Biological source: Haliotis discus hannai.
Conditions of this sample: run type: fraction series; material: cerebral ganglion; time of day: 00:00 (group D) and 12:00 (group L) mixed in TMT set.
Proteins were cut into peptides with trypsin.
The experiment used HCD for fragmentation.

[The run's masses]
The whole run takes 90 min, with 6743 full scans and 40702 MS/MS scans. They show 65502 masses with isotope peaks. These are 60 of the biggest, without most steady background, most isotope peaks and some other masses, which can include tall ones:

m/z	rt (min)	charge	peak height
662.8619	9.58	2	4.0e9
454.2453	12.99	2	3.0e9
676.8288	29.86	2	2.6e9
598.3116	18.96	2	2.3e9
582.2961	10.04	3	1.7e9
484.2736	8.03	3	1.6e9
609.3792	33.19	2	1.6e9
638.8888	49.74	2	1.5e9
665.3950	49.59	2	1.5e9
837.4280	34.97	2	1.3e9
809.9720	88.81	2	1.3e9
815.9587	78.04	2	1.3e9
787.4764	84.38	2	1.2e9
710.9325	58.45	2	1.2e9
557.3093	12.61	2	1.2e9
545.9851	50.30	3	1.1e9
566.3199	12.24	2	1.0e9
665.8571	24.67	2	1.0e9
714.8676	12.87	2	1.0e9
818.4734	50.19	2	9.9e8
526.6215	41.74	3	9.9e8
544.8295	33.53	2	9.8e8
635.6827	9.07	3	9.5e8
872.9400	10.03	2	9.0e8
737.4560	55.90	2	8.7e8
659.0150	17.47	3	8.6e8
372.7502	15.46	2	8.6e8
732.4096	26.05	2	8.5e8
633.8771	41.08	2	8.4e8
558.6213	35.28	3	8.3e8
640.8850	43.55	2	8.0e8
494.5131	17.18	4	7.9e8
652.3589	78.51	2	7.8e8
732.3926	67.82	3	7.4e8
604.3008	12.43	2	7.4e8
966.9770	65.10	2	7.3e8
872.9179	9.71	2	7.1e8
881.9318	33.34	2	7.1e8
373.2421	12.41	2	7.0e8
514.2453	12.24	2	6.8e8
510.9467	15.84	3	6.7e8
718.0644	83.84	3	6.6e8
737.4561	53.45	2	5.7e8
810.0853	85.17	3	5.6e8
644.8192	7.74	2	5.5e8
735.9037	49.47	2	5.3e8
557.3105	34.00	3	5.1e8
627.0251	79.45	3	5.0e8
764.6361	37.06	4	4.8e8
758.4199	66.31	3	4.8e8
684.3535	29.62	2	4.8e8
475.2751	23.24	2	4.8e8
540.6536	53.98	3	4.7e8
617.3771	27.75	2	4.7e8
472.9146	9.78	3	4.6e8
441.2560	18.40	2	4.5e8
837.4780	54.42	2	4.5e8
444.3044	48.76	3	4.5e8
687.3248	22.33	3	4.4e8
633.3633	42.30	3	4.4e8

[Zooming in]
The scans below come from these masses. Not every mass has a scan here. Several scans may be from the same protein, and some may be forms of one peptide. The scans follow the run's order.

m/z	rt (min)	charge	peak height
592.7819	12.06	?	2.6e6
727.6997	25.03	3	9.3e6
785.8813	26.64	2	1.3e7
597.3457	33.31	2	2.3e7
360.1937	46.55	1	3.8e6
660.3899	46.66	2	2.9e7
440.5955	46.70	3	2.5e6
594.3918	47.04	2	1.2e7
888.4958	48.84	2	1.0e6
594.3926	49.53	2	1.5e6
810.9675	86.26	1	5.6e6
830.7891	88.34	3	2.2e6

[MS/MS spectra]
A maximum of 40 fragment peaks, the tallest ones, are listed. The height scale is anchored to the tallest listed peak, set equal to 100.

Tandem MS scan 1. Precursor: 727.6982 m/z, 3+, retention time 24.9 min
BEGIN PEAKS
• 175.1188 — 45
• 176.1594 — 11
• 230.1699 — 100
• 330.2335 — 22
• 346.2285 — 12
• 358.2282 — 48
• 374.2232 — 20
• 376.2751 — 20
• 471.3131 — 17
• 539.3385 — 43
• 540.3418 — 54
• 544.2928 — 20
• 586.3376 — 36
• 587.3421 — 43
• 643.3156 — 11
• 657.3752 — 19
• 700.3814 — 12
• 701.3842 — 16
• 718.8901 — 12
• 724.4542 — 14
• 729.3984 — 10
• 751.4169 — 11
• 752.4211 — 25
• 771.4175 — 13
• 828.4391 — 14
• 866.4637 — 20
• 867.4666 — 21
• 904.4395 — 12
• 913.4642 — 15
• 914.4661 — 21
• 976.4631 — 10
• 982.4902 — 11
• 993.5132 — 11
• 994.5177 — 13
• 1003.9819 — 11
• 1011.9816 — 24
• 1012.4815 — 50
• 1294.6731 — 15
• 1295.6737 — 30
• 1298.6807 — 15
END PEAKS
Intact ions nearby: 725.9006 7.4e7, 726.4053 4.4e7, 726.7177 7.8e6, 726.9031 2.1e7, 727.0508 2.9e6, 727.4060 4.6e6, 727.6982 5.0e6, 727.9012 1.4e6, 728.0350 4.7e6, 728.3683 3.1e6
What it could be:
#1 [+229.1629]-GSP[+15.9949]GLNGPSGSP[+15.9949]GP[+15.9949]VGPQGER (long shot, 30%)
#2 [+229.1629]-GSP[+15.9949]GLNGP[+15.9949]SGSP[+15.9949]GPVGPQGER (long shot, 5%)
These differ only in where the modification sits.
Source protein: Type I collagen (A0A3G1ZIU1, Haliotis discus), if the peptide is right
Peak annotations (best match):
m/z 230.1699: tag ion
m/z 175.1188: y1
m/z 544.2928: b4
m/z 374.2232: b2
m/z 657.3752: b5
m/z 828.4391: b7
m/z 994.5177: b9-H2O
m/z 771.4175: b6
m/z 904.4395: y19²⁺
m/z 346.2285: a2
m/z 643.3156: y6

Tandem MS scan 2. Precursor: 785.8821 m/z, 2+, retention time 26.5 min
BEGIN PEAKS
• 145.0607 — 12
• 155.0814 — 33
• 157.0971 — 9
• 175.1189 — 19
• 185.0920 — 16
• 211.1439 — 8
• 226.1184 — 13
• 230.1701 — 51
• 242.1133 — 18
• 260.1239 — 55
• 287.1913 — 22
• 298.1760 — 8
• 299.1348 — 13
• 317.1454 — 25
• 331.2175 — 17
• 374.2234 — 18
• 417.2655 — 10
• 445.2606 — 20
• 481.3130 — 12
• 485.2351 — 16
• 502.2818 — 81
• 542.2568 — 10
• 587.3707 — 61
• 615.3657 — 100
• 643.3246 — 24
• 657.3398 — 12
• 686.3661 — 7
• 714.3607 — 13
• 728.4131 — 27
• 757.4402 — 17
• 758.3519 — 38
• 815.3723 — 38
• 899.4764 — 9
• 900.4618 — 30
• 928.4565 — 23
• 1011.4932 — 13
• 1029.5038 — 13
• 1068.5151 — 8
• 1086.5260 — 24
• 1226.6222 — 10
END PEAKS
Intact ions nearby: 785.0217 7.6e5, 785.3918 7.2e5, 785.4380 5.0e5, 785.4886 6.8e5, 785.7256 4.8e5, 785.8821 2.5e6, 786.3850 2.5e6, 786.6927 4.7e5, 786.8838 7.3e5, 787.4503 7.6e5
What it could be:
#1 [+229.1629]-GPSGDDGLTGPAGPSG (near certain, 99%)
Source protein: Type I collagen (A0A3G1ZIU1, Haliotis discus)
Peak annotations:
m/z 260.1239: y3
m/z 230.1701: tag ion
m/z 815.3723: b7
m/z 758.3519: b6
m/z 900.4618: a8
m/z 317.1454: y4
m/z 1086.5260: b10
m/z 643.3246: b5
m/z 928.4565: b8
m/z 287.1913: b1
m/z 242.1133: y3-H2O
m/z 485.2351: y6
m/z 1029.5038: b9
m/z 1011.4932: b9-H2O
m/z 299.1348: y4-H2O
m/z 226.1184: int. GPA
m/z 145.0607: y2-H2O
m/z 542.2568: y7
m/z 1068.5151: b10-H2O

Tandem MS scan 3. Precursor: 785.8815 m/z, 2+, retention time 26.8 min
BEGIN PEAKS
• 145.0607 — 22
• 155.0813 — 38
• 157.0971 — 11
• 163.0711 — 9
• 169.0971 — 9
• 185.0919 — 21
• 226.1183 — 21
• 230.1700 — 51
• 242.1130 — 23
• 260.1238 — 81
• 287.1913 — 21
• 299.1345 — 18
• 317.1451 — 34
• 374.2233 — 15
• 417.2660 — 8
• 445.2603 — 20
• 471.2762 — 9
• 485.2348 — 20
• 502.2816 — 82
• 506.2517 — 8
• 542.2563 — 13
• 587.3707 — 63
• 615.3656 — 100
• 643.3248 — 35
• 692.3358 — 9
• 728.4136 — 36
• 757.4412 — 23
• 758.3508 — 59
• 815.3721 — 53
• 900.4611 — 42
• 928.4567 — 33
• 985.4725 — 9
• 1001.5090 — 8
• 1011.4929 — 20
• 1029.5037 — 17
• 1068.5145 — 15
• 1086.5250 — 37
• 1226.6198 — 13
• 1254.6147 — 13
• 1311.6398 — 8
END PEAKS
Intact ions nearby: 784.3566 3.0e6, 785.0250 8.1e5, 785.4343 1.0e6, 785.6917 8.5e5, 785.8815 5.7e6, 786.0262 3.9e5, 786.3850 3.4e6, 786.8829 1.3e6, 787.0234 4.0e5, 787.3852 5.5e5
Same precursor as scan 2 and at about the same time. Shared peaks include scan 2's b7, b8, b9, b10, y3, y4, y6 and y7.
What it could be:
#1 [+229.1629]-GPSGDDGLTGPAGPSG (near certain, 99%)
Source protein: Type I collagen (A0A3G1ZIU1, Haliotis discus)
Peak annotations:
m/z 260.1238: y3
m/z 758.3508: b6
m/z 815.3721: b7
m/z 230.1700: tag ion
m/z 900.4611: a8
m/z 155.0813: int. GP
m/z 1086.5250: b10
m/z 643.3248: b5
m/z 317.1451: y4
m/z 928.4567: b8
m/z 242.1130: y3-H2O
m/z 145.0607: y2-H2O
m/z 287.1913: b1
m/z 226.1183: int. GPA
m/z 185.0919: int. PS
m/z 1011.4929: b9-H2O
m/z 485.2348: y6
m/z 299.1345: y4-H2O
m/z 1029.5037: b9
m/z 1068.5145: b10-H2O
m/z 1226.6198: a12
m/z 542.2563: y7
m/z 1254.6147: b12
m/z 157.0971: int. PS-CO
m/z 163.0711: y2
m/z 471.2762: b3
m/z 169.0971: int. PA
m/z 1311.6398: b13
m/z 1001.5090: a9

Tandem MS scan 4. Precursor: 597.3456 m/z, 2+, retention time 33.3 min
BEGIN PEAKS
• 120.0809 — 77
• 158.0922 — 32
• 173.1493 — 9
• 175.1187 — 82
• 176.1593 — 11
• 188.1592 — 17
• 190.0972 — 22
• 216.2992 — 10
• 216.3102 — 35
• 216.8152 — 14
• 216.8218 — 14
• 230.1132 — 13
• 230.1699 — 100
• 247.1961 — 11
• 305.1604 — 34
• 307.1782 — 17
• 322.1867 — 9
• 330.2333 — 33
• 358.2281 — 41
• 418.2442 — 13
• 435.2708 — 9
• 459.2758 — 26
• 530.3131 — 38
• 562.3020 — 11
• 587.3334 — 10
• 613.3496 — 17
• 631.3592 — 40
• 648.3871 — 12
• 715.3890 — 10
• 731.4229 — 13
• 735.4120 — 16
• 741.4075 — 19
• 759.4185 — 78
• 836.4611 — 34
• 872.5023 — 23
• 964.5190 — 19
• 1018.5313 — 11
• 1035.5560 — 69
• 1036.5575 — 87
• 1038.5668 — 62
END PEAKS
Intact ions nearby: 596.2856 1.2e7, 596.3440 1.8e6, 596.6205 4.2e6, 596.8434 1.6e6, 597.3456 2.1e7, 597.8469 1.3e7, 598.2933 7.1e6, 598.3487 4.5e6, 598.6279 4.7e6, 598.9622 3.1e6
What it could be:
#1 [+229.1629]-QTATQLFR (near certain, 99%)
Source protein: 60S ribosomal protein L7a (RPL7A, A0A0H4PIL4, Haliotis discus)
Peak annotations:
m/z 230.1699: tag ion
m/z 175.1187: y1
m/z 759.4185: b5
m/z 120.0809: immonium F
m/z 358.2281: b1
m/z 631.3592: b4
m/z 530.3131: b3
m/z 305.1604: y2-NH3
m/z 836.4611: y7
m/z 330.2333: a1
m/z 158.0922: y1-NH3
m/z 459.2758: b2
m/z 872.5023: b6
m/z 741.4075: b5-H2O
m/z 613.3496: b4-H2O
m/z 735.4120: y6
m/z 418.2442: y3-NH3
m/z 731.4229: a5
m/z 230.1132: int. TQ
m/z 435.2708: y3
m/z 322.1867: y2

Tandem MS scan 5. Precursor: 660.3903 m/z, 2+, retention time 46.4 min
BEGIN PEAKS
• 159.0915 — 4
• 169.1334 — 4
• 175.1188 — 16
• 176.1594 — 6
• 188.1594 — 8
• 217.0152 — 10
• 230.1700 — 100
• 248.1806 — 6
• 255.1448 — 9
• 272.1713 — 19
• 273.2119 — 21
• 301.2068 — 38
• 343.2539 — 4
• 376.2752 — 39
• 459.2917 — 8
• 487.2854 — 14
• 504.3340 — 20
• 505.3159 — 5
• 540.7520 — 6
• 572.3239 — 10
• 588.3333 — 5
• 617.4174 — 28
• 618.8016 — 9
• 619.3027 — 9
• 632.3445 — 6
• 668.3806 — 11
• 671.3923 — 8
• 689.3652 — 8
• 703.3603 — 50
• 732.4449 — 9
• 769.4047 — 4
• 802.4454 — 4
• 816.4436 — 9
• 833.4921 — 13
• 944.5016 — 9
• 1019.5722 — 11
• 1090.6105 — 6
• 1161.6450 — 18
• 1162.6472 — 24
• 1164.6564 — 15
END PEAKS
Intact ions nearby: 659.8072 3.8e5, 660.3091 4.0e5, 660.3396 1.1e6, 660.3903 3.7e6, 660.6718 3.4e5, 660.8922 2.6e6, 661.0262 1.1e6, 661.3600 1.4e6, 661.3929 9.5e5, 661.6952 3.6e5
What it could be:
#1 [+229.1629]-AWTDIQK[+229.1629] (near certain, 99%)
Source protein: Large ribosomal subunit protein uL4 (RPL4, A0A0H4PJQ9, Haliotis discus)
Peak annotations:
m/z 230.1700: tag ion
m/z 703.3603: b4
m/z 376.2752: y1
m/z 301.2068: b1
m/z 617.4174: y3
m/z 273.2119: a1
m/z 504.3340: y2
m/z 487.2854: b2
m/z 833.4921: y5
m/z 1019.5722: y6
m/z 816.4436: b5
m/z 944.5016: b6
m/z 732.4449: y4
m/z 459.2917: a2
m/z 588.3333: b3
m/z 159.0915: immonium W

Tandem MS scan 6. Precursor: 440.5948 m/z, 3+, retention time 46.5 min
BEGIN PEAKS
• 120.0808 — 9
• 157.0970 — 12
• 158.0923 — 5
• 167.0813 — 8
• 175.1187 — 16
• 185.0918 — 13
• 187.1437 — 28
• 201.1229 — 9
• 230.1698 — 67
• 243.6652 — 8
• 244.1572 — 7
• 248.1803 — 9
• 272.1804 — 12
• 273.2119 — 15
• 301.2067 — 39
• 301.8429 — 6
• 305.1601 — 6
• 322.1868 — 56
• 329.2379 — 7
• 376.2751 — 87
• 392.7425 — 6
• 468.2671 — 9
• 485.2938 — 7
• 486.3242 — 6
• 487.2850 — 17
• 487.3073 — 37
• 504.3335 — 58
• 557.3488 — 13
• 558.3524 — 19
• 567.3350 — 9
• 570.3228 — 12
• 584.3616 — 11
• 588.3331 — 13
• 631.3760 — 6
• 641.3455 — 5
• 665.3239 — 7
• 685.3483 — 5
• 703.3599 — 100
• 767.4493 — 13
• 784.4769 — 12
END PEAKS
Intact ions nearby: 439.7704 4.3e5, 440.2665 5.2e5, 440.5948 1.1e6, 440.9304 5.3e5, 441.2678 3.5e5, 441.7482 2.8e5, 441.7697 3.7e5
Same neutral mass as scan 5, at another charge and at about the same time. The peaks in common include that scan's b1, b2, b3, b4, y1 and y2.
What it could be:
#1 [+229.1629]-AWTDIQK[+229.1629] (near certain, 99%)
Source protein: Large ribosomal subunit protein uL4 (RPL4, A0A0H4PJQ9, Haliotis discus)
Peak annotations:
m/z 703.3599: b4
m/z 376.2751: y1
m/z 230.1698: tag ion
m/z 504.3335: y2
m/z 301.2067: b1
m/z 487.3073: y2-NH3
m/z 487.2850: b2
m/z 273.2119: a1
m/z 588.3331: b3
m/z 570.3228: b3-H2O
m/z 244.1572: y2-NH3²⁺
m/z 486.3242: y2-H2O
m/z 685.3483: b4-H2O

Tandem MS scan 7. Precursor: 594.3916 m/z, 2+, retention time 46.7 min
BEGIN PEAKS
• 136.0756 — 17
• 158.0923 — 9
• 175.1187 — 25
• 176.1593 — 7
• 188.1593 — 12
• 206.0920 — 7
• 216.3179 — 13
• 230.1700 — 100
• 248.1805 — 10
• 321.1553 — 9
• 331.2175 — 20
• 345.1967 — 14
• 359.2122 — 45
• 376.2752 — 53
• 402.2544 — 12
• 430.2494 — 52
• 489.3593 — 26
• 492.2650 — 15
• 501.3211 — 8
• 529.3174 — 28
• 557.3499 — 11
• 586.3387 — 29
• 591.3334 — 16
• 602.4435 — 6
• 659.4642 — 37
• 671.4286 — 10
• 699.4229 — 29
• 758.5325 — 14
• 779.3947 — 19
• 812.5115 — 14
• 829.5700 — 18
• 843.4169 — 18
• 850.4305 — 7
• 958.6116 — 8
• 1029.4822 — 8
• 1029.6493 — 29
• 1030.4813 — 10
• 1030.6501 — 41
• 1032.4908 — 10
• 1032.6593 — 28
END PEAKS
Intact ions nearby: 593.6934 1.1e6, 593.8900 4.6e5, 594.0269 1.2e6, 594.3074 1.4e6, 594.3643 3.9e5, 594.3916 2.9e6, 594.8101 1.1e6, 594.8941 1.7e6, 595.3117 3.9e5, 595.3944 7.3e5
What it could be:
#1 [+229.1629]-EAVGLLK[+229.1629] (near certain, 99%)
Source protein: Large ribosomal subunit protein uL4 (RPL4, A0A0H4PJQ9, Haliotis discus)
Peak annotations:
m/z 230.1700: tag ion
m/z 376.2752: y1
m/z 430.2494: b2
m/z 359.2122: b1
m/z 659.4642: y4
m/z 699.4229: b5
m/z 586.3387: b4
m/z 529.3174: b3
m/z 489.3593: y2
m/z 331.2175: a1
m/z 829.5700: y6
m/z 758.5325: y5
m/z 812.5115: b6
m/z 402.2544: a2
m/z 671.4286: a5
m/z 501.3211: a3
m/z 602.4435: y3

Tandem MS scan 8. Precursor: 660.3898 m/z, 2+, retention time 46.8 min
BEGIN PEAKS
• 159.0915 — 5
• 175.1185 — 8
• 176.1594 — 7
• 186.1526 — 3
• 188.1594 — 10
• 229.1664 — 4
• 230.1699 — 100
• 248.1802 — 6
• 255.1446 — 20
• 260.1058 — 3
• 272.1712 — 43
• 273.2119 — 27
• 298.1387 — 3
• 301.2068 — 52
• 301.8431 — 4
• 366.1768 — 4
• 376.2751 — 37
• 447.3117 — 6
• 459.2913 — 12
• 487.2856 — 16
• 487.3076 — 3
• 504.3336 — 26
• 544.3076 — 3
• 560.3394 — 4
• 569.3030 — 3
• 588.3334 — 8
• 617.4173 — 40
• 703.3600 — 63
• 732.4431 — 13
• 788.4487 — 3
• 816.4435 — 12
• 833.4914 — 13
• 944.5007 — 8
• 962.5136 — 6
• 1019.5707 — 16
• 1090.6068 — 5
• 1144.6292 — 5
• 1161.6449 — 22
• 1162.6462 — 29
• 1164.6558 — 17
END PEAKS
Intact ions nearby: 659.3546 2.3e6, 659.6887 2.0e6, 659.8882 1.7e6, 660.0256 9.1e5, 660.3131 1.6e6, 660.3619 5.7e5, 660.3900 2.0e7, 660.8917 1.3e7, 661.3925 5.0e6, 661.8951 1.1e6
The same precursor as scan 5 and at about the same time. Recurring here: scan 5's b5, b6, y1, y2, y3, y4, y5 and y6.
What it could be:
#1 [+229.1629]-AWTDIQK[+229.1629] (near certain, 99%)
Source protein: Large ribosomal subunit protein uL4 (RPL4, A0A0H4PJQ9, Haliotis discus)
Peak annotations:
m/z 230.1699: tag ion
m/z 703.3600: b4
m/z 301.2068: b1
m/z 617.4173: y3
m/z 376.2751: y1
m/z 273.2119: a1
m/z 504.3336: y2
m/z 487.2856: b2
m/z 1019.5707: y6
m/z 833.4914: y5
m/z 732.4431: y4
m/z 816.4435: b5
m/z 459.2913: a2
m/z 944.5007: b6
m/z 588.3334: b3
m/z 159.0915: immonium W
m/z 560.3394: a3
m/z 487.3076: y2-NH3
m/z 788.4487: a5

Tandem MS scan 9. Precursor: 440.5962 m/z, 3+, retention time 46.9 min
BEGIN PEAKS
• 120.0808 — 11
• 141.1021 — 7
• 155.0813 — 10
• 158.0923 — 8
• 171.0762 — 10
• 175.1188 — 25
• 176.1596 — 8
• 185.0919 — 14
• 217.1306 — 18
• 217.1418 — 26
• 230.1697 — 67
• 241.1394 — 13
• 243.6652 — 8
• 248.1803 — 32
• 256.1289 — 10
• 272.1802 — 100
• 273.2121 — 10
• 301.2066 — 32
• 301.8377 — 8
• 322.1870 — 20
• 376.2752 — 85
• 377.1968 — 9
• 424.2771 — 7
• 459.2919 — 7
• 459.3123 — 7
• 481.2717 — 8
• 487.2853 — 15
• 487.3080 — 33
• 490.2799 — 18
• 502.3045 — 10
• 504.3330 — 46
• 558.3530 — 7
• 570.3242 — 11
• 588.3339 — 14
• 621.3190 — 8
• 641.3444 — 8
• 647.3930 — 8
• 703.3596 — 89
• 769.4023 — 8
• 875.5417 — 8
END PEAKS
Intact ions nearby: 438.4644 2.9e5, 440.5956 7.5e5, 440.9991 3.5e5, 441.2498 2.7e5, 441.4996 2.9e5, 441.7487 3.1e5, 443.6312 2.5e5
Same neutral mass as scan 5, in a different charge state and at about the same time. Shared peaks include scan 5's b1, b2, b3, b4, y1 and y2.
What it could be:
#1 [+229.1629]-AWTDIQK[+229.1629] (near certain, 99%)
Source protein: Large ribosomal subunit protein uL4 (RPL4, A0A0H4PJQ9, Haliotis discus)
Peak annotations:
m/z 703.3596: b4
m/z 376.2752: y1
m/z 230.1697: tag ion
m/z 504.3330: y2
m/z 487.3080: y2-NH3
m/z 301.2066: b1
m/z 487.2853: b2
m/z 588.3339: b3
m/z 570.3242: b3-H2O
m/z 273.2121: a1
m/z 459.2919: a2

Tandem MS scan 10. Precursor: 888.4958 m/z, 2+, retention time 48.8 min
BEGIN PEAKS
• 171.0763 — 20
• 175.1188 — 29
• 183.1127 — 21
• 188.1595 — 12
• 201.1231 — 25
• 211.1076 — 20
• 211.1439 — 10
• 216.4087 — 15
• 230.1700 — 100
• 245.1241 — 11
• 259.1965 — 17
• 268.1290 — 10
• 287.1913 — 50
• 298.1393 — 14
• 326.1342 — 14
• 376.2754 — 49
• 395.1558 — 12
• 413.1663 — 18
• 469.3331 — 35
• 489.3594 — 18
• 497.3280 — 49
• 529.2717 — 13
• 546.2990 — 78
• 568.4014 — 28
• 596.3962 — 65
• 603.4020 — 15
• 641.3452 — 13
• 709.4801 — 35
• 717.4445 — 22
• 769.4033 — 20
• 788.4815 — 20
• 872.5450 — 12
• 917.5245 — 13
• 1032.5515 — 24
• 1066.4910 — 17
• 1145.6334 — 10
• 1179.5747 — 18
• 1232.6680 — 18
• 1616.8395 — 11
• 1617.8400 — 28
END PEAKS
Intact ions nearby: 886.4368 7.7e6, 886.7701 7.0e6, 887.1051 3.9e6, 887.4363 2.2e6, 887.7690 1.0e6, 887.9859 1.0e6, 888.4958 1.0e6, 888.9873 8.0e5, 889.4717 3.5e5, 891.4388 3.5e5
What it could be:
#1 [+229.1629]-GPLVIYNQDNGISR with an M+1 precursor (very likely, 90%)
Source protein: Large ribosomal subunit protein uL4 (RPL4, A0A0H4PJQ9, Haliotis discus)
Peak annotations:
m/z 230.1700: tag ion
m/z 546.2990: y5
m/z 596.3962: b4
m/z 287.1913: b1
m/z 497.3280: b3
m/z 469.3331: a3
m/z 709.4801: b5
m/z 175.1188: y1
m/z 568.4014: a4
m/z 201.1231: int. IS
m/z 183.1127: int. IS-H2O
m/z 1179.5747: y10
m/z 1066.4910: y9
m/z 259.1965: a1
m/z 529.2717: y5-NH3
m/z 872.5450: b6
m/z 245.1241: y2-NH3
m/z 211.1439: int. PL

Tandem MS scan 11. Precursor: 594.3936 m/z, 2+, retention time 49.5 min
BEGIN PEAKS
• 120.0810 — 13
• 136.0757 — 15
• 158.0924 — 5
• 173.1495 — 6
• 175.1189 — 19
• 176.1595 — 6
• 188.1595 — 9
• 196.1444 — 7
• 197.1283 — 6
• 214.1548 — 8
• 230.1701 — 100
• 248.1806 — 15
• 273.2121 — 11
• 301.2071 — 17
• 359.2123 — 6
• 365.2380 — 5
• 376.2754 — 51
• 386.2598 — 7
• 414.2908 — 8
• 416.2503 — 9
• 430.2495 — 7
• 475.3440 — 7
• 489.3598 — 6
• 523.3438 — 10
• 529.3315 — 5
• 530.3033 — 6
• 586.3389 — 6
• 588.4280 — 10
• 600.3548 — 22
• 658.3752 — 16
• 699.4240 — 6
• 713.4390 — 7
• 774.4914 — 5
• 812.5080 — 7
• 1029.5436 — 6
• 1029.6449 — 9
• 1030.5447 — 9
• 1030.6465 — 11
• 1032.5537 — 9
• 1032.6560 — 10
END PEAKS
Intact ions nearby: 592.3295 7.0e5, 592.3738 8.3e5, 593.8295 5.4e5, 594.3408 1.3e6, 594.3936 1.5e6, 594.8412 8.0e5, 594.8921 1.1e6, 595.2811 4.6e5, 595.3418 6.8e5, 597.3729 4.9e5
The same precursor as scan 7, but 3 min later. The peaks in common include scan 7's b1, b2, b4, b5, b6, y1 and y2.
What it could be:
#1 [+229.1629]-EAVGLLK[+229.1629] (near certain, 98%)
Source protein: Large ribosomal subunit protein uL4 (RPL4, A0A0H4PJQ9, Haliotis discus)
Peak annotations:
m/z 230.1701: tag ion
m/z 376.2754: y1
m/z 812.5080: b6
m/z 430.2495: b2
m/z 489.3598: y2
m/z 699.4240: b5
m/z 586.3389: b4
m/z 359.2123: b1

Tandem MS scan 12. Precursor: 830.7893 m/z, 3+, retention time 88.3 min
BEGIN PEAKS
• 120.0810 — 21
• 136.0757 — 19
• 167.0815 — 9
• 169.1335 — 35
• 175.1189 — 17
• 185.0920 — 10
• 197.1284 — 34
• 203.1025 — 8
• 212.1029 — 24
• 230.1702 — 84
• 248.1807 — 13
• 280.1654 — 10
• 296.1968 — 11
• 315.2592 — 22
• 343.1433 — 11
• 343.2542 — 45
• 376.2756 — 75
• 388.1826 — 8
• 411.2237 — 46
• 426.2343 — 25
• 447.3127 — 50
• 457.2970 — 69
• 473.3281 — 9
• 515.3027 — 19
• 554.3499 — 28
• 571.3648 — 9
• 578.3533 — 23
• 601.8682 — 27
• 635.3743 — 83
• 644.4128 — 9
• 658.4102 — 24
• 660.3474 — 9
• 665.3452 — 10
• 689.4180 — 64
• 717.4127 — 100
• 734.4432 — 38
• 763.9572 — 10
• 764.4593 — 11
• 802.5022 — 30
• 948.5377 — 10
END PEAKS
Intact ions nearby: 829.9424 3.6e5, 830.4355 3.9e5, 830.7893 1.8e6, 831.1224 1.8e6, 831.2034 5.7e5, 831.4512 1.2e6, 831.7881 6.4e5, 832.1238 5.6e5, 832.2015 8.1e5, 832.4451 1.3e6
What it could be:
#1 TTGQVTSFPSLQPVVDVVGMAK[+229.1629] (very likely, 90%)
Source protein: Vitellogenin (Vg, A9ZQ48, Haliotis discus)
Peak annotations:
m/z 717.4127: y5-NH3
m/z 230.1702: tag ion
m/z 635.3743: y4
m/z 376.2756: y1
m/z 447.3127: y2
m/z 411.2237: int. PVVD
m/z 734.4432: y5
m/z 426.2343: int. PSLQ
m/z 578.3533: y3
m/z 120.0810: immonium F
m/z 515.3027: y8-H2O²⁺
m/z 296.1968: int. PVV
m/z 948.5377: y7
m/z 185.0920: b2-H2O
m/z 388.1826: b4
m/z 203.1025: b2

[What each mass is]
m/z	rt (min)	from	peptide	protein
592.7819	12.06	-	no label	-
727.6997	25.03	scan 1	[+229.1629]-GSP[+15.9949]GLNGPSGSP[+15.9949]GP[+15.9949]VGPQGER (only a guess)	Type I collagen (A0A3G1ZIU1), if the peptide is right
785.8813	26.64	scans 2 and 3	[+229.1629]-GPSGDDGLTGPAGPSG	Type I collagen (A0A3G1ZIU1)
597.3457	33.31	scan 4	[+229.1629]-QTATQLFR	RPL7A
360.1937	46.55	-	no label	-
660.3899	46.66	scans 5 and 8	[+229.1629]-AWTDIQK[+229.1629]	RPL4
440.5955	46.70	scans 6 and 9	[+229.1629]-AWTDIQK[+229.1629]	RPL4
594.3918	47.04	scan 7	[+229.1629]-EAVGLLK[+229.1629]	RPL4
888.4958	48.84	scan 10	[+229.1629]-GPLVIYNQDNGISR with an M+1 precursor	RPL4
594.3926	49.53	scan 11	[+229.1629]-EAVGLLK[+229.1629]	RPL4
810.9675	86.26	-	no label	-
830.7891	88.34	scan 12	TTGQVTSFPSLQPVVDVVGMAK[+229.1629]	Vitellogenin (A9ZQ48)

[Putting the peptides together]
- Scans 5, 6, 7, 8, 9, 10 and 11: 3 peptides of Large ribosomal subunit protein uL4 (RPL4, A0A0H4PJQ9, Haliotis discus). These scans cover residues 165-171, 175-181 and 205-218 of its 237 residues.